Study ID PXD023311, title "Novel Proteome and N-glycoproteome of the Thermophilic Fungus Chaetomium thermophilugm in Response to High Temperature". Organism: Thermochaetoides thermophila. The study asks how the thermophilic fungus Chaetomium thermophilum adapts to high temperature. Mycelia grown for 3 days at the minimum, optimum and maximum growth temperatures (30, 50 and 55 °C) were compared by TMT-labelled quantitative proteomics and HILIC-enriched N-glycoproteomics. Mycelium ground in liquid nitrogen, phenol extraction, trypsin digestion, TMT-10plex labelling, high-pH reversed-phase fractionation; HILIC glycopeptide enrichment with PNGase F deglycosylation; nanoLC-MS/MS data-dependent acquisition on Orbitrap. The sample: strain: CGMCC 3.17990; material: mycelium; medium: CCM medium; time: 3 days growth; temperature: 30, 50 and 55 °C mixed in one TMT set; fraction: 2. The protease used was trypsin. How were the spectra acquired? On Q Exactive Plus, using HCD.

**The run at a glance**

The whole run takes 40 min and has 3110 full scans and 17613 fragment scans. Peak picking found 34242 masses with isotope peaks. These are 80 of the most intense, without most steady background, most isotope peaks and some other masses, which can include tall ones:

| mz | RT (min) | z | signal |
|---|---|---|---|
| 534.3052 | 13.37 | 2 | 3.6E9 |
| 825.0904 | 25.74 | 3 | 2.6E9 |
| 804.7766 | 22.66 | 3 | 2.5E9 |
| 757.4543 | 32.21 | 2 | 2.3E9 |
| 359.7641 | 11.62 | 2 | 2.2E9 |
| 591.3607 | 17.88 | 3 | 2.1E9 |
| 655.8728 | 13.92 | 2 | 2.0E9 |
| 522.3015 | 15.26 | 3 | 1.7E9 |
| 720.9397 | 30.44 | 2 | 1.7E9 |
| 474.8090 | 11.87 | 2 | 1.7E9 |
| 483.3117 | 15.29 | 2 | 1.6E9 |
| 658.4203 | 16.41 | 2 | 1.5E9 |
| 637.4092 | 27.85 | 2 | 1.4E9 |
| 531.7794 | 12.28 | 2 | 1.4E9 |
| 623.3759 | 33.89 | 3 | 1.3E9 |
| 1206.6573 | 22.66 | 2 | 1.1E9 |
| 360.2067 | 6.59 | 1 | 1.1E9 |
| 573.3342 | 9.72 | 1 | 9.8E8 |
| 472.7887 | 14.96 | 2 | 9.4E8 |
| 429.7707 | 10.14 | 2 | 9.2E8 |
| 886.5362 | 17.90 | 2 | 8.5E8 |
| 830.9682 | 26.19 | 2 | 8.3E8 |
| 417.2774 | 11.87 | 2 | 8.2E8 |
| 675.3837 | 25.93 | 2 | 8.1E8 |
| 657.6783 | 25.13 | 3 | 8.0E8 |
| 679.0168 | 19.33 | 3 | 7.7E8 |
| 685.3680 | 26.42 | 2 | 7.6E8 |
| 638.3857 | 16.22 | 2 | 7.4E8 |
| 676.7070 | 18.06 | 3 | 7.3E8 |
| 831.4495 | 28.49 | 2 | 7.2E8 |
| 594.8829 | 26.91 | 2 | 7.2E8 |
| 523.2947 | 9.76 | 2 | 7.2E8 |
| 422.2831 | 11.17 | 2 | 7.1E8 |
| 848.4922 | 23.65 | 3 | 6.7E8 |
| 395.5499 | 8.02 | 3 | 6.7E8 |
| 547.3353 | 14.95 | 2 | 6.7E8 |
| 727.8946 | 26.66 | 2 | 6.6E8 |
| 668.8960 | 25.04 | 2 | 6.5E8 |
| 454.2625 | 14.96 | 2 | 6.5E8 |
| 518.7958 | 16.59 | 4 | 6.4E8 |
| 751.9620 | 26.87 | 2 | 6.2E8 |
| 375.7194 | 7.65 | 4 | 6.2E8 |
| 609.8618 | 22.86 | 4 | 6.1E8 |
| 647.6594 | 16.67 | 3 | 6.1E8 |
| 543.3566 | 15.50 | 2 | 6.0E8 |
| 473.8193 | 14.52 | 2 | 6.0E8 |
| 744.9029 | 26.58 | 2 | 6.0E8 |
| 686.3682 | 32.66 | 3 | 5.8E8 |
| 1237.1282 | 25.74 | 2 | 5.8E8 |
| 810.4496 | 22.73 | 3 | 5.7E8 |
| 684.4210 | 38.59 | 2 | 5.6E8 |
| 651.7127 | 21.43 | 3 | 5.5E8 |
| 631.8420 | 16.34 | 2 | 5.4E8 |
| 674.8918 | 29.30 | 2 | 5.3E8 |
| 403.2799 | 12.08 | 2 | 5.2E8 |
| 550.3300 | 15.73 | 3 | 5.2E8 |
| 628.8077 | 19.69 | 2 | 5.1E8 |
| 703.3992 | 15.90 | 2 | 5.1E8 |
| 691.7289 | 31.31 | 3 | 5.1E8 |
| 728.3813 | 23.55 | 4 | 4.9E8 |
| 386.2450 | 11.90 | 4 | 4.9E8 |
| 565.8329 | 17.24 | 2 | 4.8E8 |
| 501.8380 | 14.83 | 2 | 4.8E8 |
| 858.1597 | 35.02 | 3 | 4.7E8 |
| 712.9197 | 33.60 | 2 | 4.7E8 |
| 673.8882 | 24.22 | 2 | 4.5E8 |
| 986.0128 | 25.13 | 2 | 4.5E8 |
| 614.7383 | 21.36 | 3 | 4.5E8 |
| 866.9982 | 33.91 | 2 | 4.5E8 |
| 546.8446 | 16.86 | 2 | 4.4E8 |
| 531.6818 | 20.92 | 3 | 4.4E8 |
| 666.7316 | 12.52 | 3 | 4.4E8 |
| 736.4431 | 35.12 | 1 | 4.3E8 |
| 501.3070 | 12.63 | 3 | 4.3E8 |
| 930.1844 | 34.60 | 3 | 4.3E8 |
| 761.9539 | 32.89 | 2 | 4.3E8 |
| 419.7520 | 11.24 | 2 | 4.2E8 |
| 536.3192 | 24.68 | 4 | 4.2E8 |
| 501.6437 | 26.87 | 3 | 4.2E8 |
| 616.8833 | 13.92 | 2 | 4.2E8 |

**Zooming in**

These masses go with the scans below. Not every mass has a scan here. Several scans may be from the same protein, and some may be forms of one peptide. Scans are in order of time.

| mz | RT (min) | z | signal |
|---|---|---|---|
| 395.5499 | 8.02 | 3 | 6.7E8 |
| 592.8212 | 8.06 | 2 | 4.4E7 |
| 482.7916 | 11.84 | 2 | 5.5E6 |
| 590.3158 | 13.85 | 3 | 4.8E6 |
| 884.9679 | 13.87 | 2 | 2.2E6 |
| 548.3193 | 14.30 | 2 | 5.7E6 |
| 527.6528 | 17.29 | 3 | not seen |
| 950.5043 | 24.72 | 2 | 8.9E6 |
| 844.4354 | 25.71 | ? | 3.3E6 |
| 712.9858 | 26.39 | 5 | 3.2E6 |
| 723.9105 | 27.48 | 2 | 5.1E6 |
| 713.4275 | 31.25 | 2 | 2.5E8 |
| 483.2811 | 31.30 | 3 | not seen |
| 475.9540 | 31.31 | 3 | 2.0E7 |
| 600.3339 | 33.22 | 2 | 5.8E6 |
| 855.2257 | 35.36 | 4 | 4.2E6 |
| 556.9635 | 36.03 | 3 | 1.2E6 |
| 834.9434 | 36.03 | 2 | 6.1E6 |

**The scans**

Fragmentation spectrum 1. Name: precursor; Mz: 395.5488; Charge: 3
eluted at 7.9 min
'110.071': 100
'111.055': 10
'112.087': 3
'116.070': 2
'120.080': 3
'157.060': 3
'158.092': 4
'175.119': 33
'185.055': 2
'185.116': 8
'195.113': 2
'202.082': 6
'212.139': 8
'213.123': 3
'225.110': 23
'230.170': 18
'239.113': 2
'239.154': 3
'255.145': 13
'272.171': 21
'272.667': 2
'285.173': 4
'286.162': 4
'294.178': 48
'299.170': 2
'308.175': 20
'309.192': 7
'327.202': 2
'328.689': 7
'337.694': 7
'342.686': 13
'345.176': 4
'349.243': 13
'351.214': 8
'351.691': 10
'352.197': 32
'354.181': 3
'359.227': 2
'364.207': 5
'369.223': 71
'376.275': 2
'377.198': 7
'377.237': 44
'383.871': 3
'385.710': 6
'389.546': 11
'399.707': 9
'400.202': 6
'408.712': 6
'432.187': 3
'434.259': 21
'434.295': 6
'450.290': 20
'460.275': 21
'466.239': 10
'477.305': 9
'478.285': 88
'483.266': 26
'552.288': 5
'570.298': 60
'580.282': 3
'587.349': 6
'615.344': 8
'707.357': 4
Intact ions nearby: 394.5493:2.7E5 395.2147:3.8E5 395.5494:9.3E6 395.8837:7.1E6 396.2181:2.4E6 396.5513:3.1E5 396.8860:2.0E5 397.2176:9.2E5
Peptide call: [+229.1629]-FTHSNPPR (prob. 0.99)
Interpreted peaks:
m/z 175.119: y1
m/z 272.171: y2
m/z 369.223: y3
m/z 185.116: y3++
m/z 483.266: y4
m/z 570.298: y5
m/z 707.357: y6
m/z 354.181: y6++
m/z 377.237: b1
m/z 478.285: b2
m/z 615.344: b3
m/z 308.175: b3++
m/z 351.691: b4++
m/z 408.712: b5++
m/z 158.092: y1-NH3
m/z 255.145: y2-NH3
m/z 351.214: y3-H2O
m/z 352.197: y3-NH3
m/z 466.239: y4-NH3
m/z 552.288: y5-H2O
m/z 345.176: y6-H2O++
m/z 460.275: b2-H2O
m/z 299.170: b3-H2O++
m/z 342.686: b4-H2O++
m/z 399.707: b5-H2O++
m/z 400.202: b5-NH3++
m/z 349.243: a1
m/z 450.290: a2
m/z 587.349: a3
m/z 389.546: precursor-H2O+++
m/z 195.113: int. PP
m/z 202.082: int. SN
m/z 239.113: int. TH
m/z 110.071: Imm-H
m/z 112.087: Imm-R-NH3
m/z 120.080: Imm-F
m/z 230.170: tag ion

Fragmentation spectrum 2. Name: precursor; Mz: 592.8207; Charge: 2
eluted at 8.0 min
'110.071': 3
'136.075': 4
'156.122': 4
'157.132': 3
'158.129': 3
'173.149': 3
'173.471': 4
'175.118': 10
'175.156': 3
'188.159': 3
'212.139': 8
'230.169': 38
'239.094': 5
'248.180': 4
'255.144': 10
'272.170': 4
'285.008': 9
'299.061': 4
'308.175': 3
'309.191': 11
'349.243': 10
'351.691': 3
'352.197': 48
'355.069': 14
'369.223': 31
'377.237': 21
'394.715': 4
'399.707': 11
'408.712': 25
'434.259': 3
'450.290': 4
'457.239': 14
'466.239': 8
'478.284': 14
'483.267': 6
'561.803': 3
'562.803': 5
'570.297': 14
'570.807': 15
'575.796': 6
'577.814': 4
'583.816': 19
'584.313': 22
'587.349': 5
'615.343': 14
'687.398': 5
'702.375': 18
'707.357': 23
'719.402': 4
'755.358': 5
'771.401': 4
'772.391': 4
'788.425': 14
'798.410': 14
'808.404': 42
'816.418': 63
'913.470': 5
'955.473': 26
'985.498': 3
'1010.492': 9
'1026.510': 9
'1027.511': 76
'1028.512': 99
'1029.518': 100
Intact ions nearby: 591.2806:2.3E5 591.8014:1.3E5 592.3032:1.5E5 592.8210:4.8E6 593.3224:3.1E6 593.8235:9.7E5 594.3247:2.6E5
Same neutral mass as scan 1, at another charge and at about the same time. Shared peaks include that scan's b4++, b5++, y1, y2, y3, y4, y5 and y6.
Peptide call: [+229.1629]-FTHSNPPR (prob. 0.99)
Interpreted peaks:
m/z 175.118: y1
m/z 272.170: y2
m/z 369.223: y3
m/z 483.267: y4
m/z 570.297: y5
m/z 707.357: y6
m/z 808.404: y7
m/z 377.237: b1
m/z 478.284: b2
m/z 615.343: b3
m/z 702.375: b4
m/z 351.691: b4++
m/z 816.418: b5
m/z 408.712: b5++
m/z 913.470: b6
m/z 457.239: b6++
m/z 255.144: y2-NH3
m/z 352.197: y3-NH3
m/z 466.239: y4-NH3
m/z 798.410: b5-H2O
m/z 399.707: b5-H2O++
m/z 349.243: a1
m/z 450.290: a2
m/z 587.349: a3
m/z 788.425: a5
m/z 583.816: precursor-H2O++
m/z 584.313: precursor-NH3++
m/z 110.071: Imm-H
m/z 230.169: tag ion

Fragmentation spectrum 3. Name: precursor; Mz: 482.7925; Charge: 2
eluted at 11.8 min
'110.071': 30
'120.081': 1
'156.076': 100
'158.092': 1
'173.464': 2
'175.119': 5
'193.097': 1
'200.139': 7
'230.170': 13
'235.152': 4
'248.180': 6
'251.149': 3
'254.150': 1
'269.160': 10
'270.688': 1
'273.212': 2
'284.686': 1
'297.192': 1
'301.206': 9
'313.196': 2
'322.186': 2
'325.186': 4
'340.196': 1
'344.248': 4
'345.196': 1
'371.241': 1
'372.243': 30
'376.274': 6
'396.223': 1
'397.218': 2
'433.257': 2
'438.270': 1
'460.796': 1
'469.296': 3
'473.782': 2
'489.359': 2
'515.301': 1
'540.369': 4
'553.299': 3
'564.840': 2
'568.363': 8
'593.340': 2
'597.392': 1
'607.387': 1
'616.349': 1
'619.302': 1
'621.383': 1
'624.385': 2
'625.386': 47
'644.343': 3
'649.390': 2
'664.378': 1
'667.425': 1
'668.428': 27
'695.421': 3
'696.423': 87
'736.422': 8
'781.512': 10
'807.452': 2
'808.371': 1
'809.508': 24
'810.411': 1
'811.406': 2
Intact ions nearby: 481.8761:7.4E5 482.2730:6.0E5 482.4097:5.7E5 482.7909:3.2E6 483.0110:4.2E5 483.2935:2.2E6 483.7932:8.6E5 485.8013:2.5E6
Peptide call: [+229.1629]-AAPVGAIH (prob. 0.99)
Interpreted peaks:
m/z 156.076: y1
m/z 269.160: y2
m/z 340.196: y3
m/z 397.218: y4
m/z 593.340: y6
m/z 664.378: y7
m/z 301.206: b1
m/z 372.243: b2
m/z 469.296: b3
m/z 568.363: b4
m/z 625.386: b5
m/z 696.423: b6
m/z 809.508: b7
m/z 251.149: y2-H2O
m/z 322.186: y3-H2O
m/z 273.212: a1
m/z 344.248: a2
m/z 540.369: a4
m/z 597.392: a5
m/z 668.428: a6
m/z 781.512: a7
m/z 473.782: precursor-H2O++
m/z 254.150: int. PVG
m/z 325.186: int. APVG
m/z 438.270: int. PVGAI
m/z 110.071: Imm-H
m/z 230.170: tag ion

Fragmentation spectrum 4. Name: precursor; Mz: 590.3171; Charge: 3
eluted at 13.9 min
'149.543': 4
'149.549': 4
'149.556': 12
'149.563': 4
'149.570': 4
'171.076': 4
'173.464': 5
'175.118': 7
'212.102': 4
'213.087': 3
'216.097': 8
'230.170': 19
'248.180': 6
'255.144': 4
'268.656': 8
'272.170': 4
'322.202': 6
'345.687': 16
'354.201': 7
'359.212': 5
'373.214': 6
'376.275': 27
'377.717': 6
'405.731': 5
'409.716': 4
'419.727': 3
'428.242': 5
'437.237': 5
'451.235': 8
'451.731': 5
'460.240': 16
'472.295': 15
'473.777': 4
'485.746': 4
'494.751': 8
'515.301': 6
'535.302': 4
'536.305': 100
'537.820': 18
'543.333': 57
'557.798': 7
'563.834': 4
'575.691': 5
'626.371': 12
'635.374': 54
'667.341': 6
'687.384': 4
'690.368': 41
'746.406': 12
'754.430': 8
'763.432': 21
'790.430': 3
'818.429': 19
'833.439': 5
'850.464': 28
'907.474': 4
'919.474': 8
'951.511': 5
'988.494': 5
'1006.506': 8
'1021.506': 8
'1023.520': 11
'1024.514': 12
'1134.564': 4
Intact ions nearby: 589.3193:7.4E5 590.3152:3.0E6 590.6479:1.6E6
Peptide call: [+229.1629]-ELAM[+15.9949]QTSQVC[+57.0215]K[+229.1629] (prob. 0.99)
Interpreted peaks:
m/z 376.275: y1
m/z 536.305: y2
m/z 268.656: y2++
m/z 635.374: y3
m/z 763.432: y4
m/z 850.464: y5
m/z 951.511: y6
m/z 359.212: b1
m/z 472.295: b2
m/z 543.333: b3
m/z 690.368: b4
m/z 818.429: b5
m/z 919.474: b6
m/z 1006.506: b7
m/z 1134.564: b8
m/z 746.406: y4-NH3
m/z 833.439: y5-NH3
m/z 626.371: b4-CH4SO
m/z 754.430: b5-CH4SO
m/z 988.494: b7-H2O
m/z 790.430: a5
m/z 216.097: int. SQ
m/z 230.170: tag ion

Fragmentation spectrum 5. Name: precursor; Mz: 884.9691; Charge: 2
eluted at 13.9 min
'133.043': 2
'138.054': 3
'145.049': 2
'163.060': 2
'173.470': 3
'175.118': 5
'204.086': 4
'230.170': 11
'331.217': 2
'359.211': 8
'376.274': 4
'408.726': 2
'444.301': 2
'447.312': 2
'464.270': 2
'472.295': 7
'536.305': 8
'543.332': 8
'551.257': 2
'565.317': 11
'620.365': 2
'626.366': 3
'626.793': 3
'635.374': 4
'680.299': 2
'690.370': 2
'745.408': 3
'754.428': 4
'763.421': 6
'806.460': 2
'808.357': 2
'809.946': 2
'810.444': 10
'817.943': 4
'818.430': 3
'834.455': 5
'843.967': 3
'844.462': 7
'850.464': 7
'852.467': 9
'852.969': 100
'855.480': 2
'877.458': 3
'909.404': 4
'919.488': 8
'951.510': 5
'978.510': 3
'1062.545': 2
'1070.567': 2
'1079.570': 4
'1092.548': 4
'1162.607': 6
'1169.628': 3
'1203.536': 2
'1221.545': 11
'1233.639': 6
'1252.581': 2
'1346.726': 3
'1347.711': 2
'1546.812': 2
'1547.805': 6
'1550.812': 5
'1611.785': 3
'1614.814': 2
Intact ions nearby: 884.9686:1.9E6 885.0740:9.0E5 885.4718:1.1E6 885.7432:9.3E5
Same neutral mass as scan 4, in a different charge state and at about the same time. The peaks in common include scan 4's b3, b4, b5, y1, y2, y3, y5 and y6.
Peptide call: [+229.1629]-ELAM[+15.9949]QTSQVC[+57.0215]K[+229.1629] (prob. 0.99)
Interpreted peaks:
m/z 376.274: y1
m/z 536.305: y2
m/z 635.374: y3
m/z 850.464: y5
m/z 951.510: y6
m/z 1079.570: y7
m/z 359.211: b1
m/z 472.295: b2
m/z 543.332: b3
m/z 690.370: b4
m/z 818.430: b5
m/z 1233.639: b9
m/z 1062.545: y7-NH3
m/z 1162.607: y8-CH4SO
m/z 1346.726: y10-CH4SO
m/z 626.366: b4-CH4SO
m/z 754.428: b5-CH4SO
m/z 855.480: b6-CH4SO
m/z 1070.567: b8-CH4SO
m/z 1169.628: b9-CH4SO
m/z 331.217: a1
m/z 444.301: a2
m/z 852.969: precursor-CH4SO++
m/z 133.043: Imm-C(cam)
m/z 230.170: tag ion

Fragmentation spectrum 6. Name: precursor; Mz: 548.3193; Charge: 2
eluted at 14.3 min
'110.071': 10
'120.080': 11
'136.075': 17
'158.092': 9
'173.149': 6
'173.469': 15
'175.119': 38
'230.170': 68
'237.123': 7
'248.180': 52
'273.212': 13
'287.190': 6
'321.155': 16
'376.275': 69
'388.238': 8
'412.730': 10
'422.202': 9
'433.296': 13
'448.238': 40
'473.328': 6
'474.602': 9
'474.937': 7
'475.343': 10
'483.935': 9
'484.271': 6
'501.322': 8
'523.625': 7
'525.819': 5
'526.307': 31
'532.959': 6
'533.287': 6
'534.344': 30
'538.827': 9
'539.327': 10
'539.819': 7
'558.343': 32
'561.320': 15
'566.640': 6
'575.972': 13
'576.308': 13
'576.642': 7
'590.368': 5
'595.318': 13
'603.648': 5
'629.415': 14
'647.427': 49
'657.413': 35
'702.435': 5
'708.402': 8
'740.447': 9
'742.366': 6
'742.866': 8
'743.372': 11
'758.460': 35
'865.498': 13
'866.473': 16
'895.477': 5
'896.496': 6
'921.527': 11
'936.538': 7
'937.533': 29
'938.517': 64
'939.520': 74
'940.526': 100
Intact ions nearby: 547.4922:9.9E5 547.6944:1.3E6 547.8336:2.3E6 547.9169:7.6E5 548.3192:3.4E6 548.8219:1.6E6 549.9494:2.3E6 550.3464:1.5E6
Peptide call: [+229.1629]-GTIGVTYR (prob. 0.99)
Interpreted peaks:
m/z 175.119: y1
m/z 595.318: y5
m/z 708.402: y6
m/z 287.190: b1
m/z 388.238: b2
m/z 501.322: b3
m/z 558.343: b4
m/z 657.413: b5
m/z 758.460: b6
m/z 921.527: b7
m/z 158.092: y1-NH3
m/z 321.155: y2-NH3
m/z 422.202: y3-NH3
m/z 740.447: b6-H2O
m/z 473.328: a3
m/z 629.415: a5
m/z 136.075: Imm-Y
m/z 230.170: tag ion

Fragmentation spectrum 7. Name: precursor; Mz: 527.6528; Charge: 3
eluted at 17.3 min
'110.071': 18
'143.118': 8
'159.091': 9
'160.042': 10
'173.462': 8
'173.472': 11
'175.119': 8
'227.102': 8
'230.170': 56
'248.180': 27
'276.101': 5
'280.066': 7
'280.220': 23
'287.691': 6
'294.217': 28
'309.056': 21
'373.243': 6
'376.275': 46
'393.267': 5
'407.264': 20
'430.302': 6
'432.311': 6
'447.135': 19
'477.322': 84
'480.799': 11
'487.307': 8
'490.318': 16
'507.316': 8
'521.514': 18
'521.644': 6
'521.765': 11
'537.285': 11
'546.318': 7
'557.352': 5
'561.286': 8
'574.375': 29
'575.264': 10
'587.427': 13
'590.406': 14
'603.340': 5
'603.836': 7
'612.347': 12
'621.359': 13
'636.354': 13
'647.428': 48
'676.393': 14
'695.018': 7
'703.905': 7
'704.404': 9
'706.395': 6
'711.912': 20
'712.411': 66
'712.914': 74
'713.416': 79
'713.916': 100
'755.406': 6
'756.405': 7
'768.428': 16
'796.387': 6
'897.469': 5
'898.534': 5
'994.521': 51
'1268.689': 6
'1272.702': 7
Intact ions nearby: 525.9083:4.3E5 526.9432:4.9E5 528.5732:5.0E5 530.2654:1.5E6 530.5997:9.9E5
Peptide call: [+229.1629]-K[+229.1629]PEFMNK[+229.1629] (prob. 0.99)
Interpreted peaks:
m/z 376.275: y1
m/z 490.318: y2
m/z 621.359: y3
m/z 768.428: y4
m/z 897.469: y5
m/z 994.521: y6
m/z 587.427: b1
m/z 294.217: b1++
m/z 407.264: b3++
m/z 480.799: b4++
m/z 546.318: b5++
m/z 603.340: b6++
m/z 521.644: precursor-H2O+++
m/z 230.170: tag ion

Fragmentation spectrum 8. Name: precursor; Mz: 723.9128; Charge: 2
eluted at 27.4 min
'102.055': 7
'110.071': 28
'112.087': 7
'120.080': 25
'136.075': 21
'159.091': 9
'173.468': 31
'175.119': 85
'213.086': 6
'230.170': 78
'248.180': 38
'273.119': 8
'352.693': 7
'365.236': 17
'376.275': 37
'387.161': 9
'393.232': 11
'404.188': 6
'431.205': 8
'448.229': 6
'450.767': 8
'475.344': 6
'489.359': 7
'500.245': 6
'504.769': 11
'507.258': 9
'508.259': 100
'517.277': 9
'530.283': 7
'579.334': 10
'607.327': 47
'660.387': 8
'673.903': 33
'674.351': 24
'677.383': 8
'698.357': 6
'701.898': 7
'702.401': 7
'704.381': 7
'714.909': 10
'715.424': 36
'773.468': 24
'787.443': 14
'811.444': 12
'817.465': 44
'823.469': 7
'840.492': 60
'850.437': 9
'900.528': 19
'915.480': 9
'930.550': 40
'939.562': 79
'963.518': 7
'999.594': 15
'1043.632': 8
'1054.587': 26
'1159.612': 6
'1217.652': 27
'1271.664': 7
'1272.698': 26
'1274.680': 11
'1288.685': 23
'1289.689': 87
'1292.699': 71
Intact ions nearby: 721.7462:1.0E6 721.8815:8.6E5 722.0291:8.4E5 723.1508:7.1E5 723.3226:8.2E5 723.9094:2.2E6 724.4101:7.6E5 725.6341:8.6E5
Peptide call: [+229.1629]-YDVPLLINDR (prob. 0.99)
Interpreted peaks:
m/z 175.119: y1
m/z 404.188: y3
m/z 517.277: y4
m/z 840.492: y7
m/z 939.562: y8
m/z 1054.587: y9
m/z 393.232: b1
m/z 508.259: b2
m/z 607.327: b3
m/z 704.381: b4
m/z 817.465: b5
m/z 930.550: b6
m/z 1043.632: b7
m/z 1272.698: b9
m/z 273.119: y2-NH3
m/z 387.161: y3-NH3
m/z 500.245: y4-NH3
m/z 823.469: y7-NH3
m/z 365.236: a1
m/z 579.334: a3
m/z 714.909: precursor-H2O++
m/z 112.087: Imm-R-NH3
m/z 136.075: Imm-Y
m/z 230.170: tag ion

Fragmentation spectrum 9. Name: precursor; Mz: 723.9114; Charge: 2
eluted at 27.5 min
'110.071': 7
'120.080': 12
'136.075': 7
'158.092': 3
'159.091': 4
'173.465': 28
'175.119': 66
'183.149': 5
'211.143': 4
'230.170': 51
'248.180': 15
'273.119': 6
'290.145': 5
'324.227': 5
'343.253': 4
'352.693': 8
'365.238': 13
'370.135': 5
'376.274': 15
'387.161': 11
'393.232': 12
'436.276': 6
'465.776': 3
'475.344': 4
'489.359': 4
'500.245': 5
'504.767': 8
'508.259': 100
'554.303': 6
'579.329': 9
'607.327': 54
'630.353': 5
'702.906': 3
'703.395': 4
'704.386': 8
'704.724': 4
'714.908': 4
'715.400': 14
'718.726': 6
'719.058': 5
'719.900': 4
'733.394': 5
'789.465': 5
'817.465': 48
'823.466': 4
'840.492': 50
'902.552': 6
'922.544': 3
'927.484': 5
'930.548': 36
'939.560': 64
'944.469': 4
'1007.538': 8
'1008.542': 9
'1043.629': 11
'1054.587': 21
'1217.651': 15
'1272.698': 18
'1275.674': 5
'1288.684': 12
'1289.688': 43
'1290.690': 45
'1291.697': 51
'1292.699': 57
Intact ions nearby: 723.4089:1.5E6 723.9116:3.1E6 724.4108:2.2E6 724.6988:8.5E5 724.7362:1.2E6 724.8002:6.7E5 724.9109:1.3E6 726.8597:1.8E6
Same precursor as scan 8 and at about the same time. Shared peaks include scan 8's b5, b6, b7, b9, y1, y7, y8 and y9.
Peptide call: [+229.1629]-YDVPLLINDR (prob. 0.99)
Interpreted peaks:
m/z 175.119: y1
m/z 290.145: y2
m/z 630.353: y5
m/z 840.492: y7
m/z 939.560: y8
m/z 1054.587: y9
m/z 393.232: b1
m/z 508.259: b2
m/z 607.327: b3
m/z 704.386: b4
m/z 817.465: b5
m/z 930.548: b6
m/z 1043.629: b7
m/z 1272.698: b9
m/z 158.092: y1-NH3
m/z 273.119: y2-NH3
m/z 387.161: y3-NH3
m/z 500.245: y4-NH3
m/z 823.466: y7-NH3
m/z 365.238: a1
m/z 579.329: a3
m/z 789.465: a5
m/z 902.552: a6
m/z 714.908: precursor-H2O++
m/z 715.400: precursor-NH3++
m/z 183.149: int. PL-CO
m/z 211.143: int. PL
m/z 324.227: int. PLL
m/z 136.075: Imm-Y
m/z 230.170: tag ion

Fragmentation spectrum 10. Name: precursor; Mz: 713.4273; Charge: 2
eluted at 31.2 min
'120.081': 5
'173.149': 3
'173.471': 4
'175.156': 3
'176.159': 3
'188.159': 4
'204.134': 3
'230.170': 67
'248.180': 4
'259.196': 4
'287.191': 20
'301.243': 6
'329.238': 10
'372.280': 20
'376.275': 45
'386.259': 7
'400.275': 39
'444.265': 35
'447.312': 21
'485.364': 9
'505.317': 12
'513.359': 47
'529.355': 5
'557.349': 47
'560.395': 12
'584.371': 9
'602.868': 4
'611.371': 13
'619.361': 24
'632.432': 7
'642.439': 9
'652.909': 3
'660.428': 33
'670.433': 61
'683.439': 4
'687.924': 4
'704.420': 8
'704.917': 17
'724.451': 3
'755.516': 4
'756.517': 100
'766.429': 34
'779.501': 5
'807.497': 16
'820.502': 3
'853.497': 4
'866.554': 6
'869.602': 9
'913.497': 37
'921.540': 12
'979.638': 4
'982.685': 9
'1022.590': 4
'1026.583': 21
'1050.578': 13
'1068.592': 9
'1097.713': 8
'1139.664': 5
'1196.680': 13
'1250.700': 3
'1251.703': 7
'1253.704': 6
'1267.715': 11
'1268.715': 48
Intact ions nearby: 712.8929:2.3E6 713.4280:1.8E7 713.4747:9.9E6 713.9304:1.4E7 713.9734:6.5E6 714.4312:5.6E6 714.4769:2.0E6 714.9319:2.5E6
Peptide call: [+229.1629]-GLLFFNEK[+229.1629] (prob. 0.99)
Interpreted peaks:
m/z 376.275: y1
m/z 505.317: y2
m/z 619.361: y3
m/z 766.429: y4
m/z 913.497: y5
m/z 1026.583: y6
m/z 1139.664: y7
m/z 287.191: b1
m/z 400.275: b2
m/z 513.359: b3
m/z 660.428: b4
m/z 807.497: b5
m/z 921.540: b6
m/z 1050.578: b7
m/z 259.196: a1
m/z 372.280: a2
m/z 485.364: a3
m/z 632.432: a4
m/z 779.501: a5
m/z 1022.590: a7
m/z 704.420: precursor-H2O++
m/z 704.917: precursor-NH3++
m/z 120.081: Imm-F
m/z 230.170: tag ion
Likely also present: [+229.1629]-GVPQIEVTFDIDADSIVHVHAK[+229.1629] [z=4] - b2 386.259, y2 447.312, y3 584.371, b4 611.371, y4 683.439, b5 724.451, y5 820.502, b6 853.497

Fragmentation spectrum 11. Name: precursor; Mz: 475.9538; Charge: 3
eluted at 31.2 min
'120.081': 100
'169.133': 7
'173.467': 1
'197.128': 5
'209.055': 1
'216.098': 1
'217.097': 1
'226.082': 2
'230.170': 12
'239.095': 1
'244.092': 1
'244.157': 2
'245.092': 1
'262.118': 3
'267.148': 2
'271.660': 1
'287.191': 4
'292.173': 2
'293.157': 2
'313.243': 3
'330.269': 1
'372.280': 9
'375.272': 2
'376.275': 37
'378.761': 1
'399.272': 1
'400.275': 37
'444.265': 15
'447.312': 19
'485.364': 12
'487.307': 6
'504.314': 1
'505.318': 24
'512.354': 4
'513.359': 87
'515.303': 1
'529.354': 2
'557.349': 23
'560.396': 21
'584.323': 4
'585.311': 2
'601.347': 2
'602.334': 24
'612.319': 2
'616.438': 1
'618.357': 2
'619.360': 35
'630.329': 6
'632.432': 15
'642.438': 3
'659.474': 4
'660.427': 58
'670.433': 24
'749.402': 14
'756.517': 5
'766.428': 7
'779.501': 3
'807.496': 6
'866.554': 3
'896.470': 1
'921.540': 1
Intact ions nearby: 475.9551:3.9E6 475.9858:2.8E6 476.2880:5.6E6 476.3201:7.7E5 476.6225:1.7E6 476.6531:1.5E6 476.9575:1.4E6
The same neutral mass as scan 10, at another charge and at about the same time. Shared peaks include that scan's b3, b4, b5, b6, y1, y2, y3 and y4.
Peptide call: [+229.1629]-GLLFFNEK[+229.1629] (prob. 0.99)
Interpreted peaks:
m/z 376.275: y1
m/z 505.318: y2
m/z 619.360: y3
m/z 766.428: y4
m/z 287.191: b1
m/z 400.275: b2
m/z 513.359: b3
m/z 660.427: b4
m/z 807.496: b5
m/z 921.540: b6
m/z 487.307: y2-H2O
m/z 244.157: y2-H2O++
m/z 601.347: y3-H2O
m/z 602.334: y3-NH3
m/z 749.402: y4-NH3
m/z 896.470: y5-NH3
m/z 372.280: a2
m/z 485.364: a3
m/z 632.432: a4
m/z 779.501: a5
m/z 216.098: int. NE-CO
m/z 226.082: int. NE-H2O
m/z 244.092: int. NE
m/z 262.118: int. FN
m/z 120.081: Imm-F
m/z 230.170: tag ion

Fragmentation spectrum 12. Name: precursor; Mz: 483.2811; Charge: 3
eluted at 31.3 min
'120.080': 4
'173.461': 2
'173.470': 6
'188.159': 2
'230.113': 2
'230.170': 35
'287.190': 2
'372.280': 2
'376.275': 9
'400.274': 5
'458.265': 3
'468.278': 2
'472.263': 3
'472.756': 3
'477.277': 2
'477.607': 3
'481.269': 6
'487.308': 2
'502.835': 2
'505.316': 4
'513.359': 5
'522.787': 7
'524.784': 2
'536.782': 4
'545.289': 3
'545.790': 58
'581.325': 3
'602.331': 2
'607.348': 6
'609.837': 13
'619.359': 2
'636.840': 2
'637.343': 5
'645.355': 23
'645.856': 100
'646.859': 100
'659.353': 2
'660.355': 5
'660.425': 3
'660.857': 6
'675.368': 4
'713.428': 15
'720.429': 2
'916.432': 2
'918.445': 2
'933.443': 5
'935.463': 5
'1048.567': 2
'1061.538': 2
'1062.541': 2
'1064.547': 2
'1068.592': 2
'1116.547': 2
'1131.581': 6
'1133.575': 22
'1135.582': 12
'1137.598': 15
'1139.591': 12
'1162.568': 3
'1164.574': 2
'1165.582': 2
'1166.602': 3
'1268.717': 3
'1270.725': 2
Peptide call: no confident match

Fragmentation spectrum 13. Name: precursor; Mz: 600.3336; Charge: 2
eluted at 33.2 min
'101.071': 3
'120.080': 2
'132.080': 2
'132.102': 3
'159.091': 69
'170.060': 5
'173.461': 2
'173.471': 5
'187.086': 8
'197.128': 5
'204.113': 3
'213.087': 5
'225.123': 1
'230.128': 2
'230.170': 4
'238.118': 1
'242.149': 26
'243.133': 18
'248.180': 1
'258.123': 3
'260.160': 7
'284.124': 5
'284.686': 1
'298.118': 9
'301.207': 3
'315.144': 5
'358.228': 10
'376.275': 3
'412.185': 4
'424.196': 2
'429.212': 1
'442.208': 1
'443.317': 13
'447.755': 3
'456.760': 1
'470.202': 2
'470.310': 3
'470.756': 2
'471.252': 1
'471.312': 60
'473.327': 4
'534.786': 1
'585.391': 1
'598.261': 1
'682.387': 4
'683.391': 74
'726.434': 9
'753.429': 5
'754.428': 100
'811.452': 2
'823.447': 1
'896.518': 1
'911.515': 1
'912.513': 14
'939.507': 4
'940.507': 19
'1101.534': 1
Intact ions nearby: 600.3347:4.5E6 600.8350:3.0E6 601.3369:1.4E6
Peptide call: [+229.1629]-AGIPDAWQL (prob. 0.99)
Interpreted peaks:
m/z 132.102: y1
m/z 260.160: y2
m/z 301.207: b1
m/z 358.228: b2
m/z 471.312: b3
m/z 683.391: b5
m/z 754.428: b6
m/z 940.507: b7
m/z 242.149: y2-H2O
m/z 243.133: y2-NH3
m/z 429.212: y3-NH3
m/z 443.317: a3
m/z 726.434: a6
m/z 912.513: a7
m/z 213.087: int. PD
m/z 230.128: int. AW-CO
m/z 258.123: int. AW
m/z 284.124: int. PDA
m/z 315.144: int. WQ
m/z 470.202: int. PDAW
m/z 598.261: int. PDAWQ
m/z 101.071: Imm-Q
m/z 159.091: Imm-W
m/z 230.170: tag ion

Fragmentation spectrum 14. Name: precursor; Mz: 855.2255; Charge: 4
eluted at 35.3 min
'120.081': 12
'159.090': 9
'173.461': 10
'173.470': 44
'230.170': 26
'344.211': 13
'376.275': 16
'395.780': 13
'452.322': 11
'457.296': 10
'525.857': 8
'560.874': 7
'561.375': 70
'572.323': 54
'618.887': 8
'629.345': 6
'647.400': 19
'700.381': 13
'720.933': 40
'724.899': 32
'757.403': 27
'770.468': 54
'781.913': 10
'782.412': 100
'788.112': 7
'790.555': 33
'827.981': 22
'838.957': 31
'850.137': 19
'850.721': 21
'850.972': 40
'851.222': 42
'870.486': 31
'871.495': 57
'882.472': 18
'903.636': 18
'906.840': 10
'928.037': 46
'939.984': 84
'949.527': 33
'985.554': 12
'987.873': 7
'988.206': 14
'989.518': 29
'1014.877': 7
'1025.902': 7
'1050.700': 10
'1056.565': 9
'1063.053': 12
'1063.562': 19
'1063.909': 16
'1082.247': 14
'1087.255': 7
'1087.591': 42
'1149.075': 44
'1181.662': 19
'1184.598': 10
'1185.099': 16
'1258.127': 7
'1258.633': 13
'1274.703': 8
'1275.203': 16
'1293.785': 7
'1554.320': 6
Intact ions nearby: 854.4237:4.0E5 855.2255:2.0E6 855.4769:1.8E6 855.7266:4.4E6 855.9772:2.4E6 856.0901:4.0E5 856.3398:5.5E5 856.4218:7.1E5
Peptide call: unidentified

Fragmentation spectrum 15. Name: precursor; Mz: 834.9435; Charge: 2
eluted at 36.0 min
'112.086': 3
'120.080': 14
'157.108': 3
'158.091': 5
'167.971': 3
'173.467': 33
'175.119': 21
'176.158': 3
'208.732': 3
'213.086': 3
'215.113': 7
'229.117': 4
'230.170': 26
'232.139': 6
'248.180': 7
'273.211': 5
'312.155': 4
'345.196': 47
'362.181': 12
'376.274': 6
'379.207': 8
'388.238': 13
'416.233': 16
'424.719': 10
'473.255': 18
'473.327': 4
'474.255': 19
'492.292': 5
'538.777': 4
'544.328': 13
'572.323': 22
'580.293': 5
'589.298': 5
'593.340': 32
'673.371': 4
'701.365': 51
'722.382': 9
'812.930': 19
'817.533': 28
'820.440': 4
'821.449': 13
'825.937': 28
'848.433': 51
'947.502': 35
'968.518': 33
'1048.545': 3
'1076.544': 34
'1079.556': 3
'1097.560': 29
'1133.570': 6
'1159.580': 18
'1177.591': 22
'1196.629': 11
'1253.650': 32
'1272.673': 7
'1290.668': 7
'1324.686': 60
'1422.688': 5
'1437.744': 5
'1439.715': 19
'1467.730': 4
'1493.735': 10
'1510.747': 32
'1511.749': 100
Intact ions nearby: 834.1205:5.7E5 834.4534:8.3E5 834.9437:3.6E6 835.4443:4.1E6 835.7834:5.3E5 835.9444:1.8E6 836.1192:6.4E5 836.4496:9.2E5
Peptide call: [+229.1629]-DAGVEFVETLFGR (prob. 0.99)
Interpreted peaks:
m/z 175.119: y1
m/z 232.139: y2
m/z 379.207: y3
m/z 492.292: y4
m/z 593.340: y5
m/z 722.382: y6
m/z 821.449: y7
m/z 968.518: y8
m/z 1097.560: y9
m/z 1196.629: y10
m/z 1253.650: y11
m/z 1324.686: y12
m/z 345.196: b1
m/z 416.233: b2
m/z 473.255: b3
m/z 572.323: b4
m/z 701.365: b5
m/z 848.433: b6
m/z 947.502: b7
m/z 1076.544: b8
m/z 1177.591: b9
m/z 1290.668: b10
m/z 1437.744: b11
m/z 157.108: y1-H2O
m/z 158.091: y1-NH3
m/z 215.113: y2-NH3
m/z 362.181: y3-NH3
m/z 1079.556: y9-H2O
m/z 1159.580: b9-H2O
m/z 1272.673: b10-H2O
m/z 388.238: a2
m/z 544.328: a4
m/z 673.371: a5
m/z 820.440: a6
m/z 1048.545: a8
m/z 825.937: precursor-H2O++
m/z 229.117: int. VE
m/z 112.086: Imm-R-NH3
m/z 120.080: Imm-F
m/z 230.170: tag ion

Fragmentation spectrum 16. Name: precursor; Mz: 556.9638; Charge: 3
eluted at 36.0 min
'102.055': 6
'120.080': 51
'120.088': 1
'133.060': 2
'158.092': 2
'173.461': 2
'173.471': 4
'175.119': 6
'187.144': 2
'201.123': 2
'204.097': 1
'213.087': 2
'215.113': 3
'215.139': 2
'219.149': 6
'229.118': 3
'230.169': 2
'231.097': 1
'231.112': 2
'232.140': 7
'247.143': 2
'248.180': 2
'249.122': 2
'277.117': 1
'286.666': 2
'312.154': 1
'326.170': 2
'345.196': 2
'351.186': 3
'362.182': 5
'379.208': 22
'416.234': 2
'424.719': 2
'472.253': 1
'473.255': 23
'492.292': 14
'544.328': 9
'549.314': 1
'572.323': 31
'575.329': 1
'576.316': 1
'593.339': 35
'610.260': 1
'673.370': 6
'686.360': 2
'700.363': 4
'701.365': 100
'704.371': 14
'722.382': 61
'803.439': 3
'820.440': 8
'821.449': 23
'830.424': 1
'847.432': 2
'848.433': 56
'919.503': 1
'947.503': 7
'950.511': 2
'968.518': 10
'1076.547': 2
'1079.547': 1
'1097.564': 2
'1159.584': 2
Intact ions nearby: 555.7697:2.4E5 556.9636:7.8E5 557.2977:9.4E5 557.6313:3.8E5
Same neutral mass as scan 15, at another charge and at about the same time. Shared peaks include that scan's y2, y3, y4, y5, y6, y7, y8 and y9.
Peptide call: [+229.1629]-DAGVEFVETLFGR (prob. 0.99)
Interpreted peaks:
m/z 175.119: y1
m/z 232.140: y2
m/z 379.208: y3
m/z 492.292: y4
m/z 593.339: y5
m/z 722.382: y6
m/z 821.449: y7
m/z 968.518: y8
m/z 1097.564: y9
m/z 345.196: b1
m/z 416.234: b2
m/z 473.255: b3
m/z 572.323: b4
m/z 701.365: b5
m/z 848.433: b6
m/z 947.503: b7
m/z 1076.547: b8
m/z 158.092: y1-NH3
m/z 215.113: y2-NH3
m/z 362.182: y3-NH3
m/z 575.329: y5-H2O
m/z 576.316: y5-NH3
m/z 704.371: y6-H2O
m/z 803.439: y7-H2O
m/z 950.511: y8-H2O
m/z 1079.547: y9-H2O
m/z 830.424: b6-H2O
m/z 1159.584: b9-H2O
m/z 544.328: a4
m/z 673.370: a5
m/z 820.440: a6
m/z 919.503: a7
m/z 187.144: int. TL-CO
m/z 201.123: int. VE-CO
m/z 213.087: int. ET-H2O
m/z 215.139: int. TL
m/z 219.149: int. FV-CO
m/z 229.118: int. VE
m/z 231.097: int. ET
m/z 247.143: int. FV
m/z 249.122: int. EF-CO
m/z 277.117: int. EF
m/z 102.055: Imm-E
m/z 120.080: Imm-F
m/z 230.169: tag ion

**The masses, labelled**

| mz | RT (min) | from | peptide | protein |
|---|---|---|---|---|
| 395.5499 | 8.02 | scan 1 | [+229.1629]-FTHSNPPR | Uncharacterized protein (G0SEK2) |
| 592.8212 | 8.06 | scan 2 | [+229.1629]-FTHSNPPR | Uncharacterized protein (G0SEK2) |
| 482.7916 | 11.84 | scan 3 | [+229.1629]-AAPVGAIH | Meiotic expression up-regulated protein 6 PH domain-containing protein (G0SHV9) |
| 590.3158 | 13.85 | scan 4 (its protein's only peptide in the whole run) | [+229.1629]-ELAM[+15.9949]QTSQVC[+57.0215]K[+229.1629] | ATP-dependent RNA helicase DHH1 (G0S2S5) (rests on one peptide) |
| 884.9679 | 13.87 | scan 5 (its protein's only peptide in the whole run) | [+229.1629]-ELAM[+15.9949]QTSQVC[+57.0215]K[+229.1629] | ATP-dependent RNA helicase DHH1 (G0S2S5) (rests on one peptide) |
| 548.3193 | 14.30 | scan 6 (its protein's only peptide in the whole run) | [+229.1629]-GTIGVTYR | DNA-directed RNA polymerase subunit beta (G0S9E0) (rests on one peptide) |
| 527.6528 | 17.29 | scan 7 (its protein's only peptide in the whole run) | [+229.1629]-K[+229.1629]PEFMNK[+229.1629] | Forkhead associated domain-containing protein (G0SE75) (rests on one peptide) |
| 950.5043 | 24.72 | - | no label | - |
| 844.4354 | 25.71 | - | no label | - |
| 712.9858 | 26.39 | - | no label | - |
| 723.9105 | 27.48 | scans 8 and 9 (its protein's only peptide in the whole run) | [+229.1629]-YDVPLLINDR | Thiamine biosynthetic bifunctional enzyme-like protein (G0S545) (rests on one peptide) |
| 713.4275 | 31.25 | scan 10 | [+229.1629]-GLLFFNEK[+229.1629] | Meiotic expression up-regulated protein 6 PH domain-containing protein (G0SHV9) |
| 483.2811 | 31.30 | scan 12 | no label | - |
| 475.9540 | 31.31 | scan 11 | [+229.1629]-GLLFFNEK[+229.1629] | Meiotic expression up-regulated protein 6 PH domain-containing protein (G0SHV9) |
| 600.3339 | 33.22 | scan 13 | [+229.1629]-AGIPDAWQL | Uncharacterized protein (G0SEK2) |
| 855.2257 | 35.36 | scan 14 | no label | - |
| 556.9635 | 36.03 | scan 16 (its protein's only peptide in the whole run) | [+229.1629]-DAGVEFVETLFGR | Uncharacterized protein (G0S949) (rests on one peptide) |
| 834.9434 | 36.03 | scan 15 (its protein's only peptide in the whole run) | [+229.1629]-DAGVEFVETLFGR | Uncharacterized protein (G0S949) (rests on one peptide) |

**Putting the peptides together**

- Scans 1, 2 and 13: 2 peptides of Uncharacterized protein (CTHT_0064040, G0SEK2, Chaetomium thermophilum). These scans cover residues 37-44 and 111-119 of its 223 residues.
- Scans 3, 10 and 11: 2 peptides of Meiotic expression up-regulated protein 6 PH domain-containing protein (CTHT_0073550, G0SHV9, Chaetomium thermophilum). These scans cover residues 135-142 and 146-153 of its 578 residues.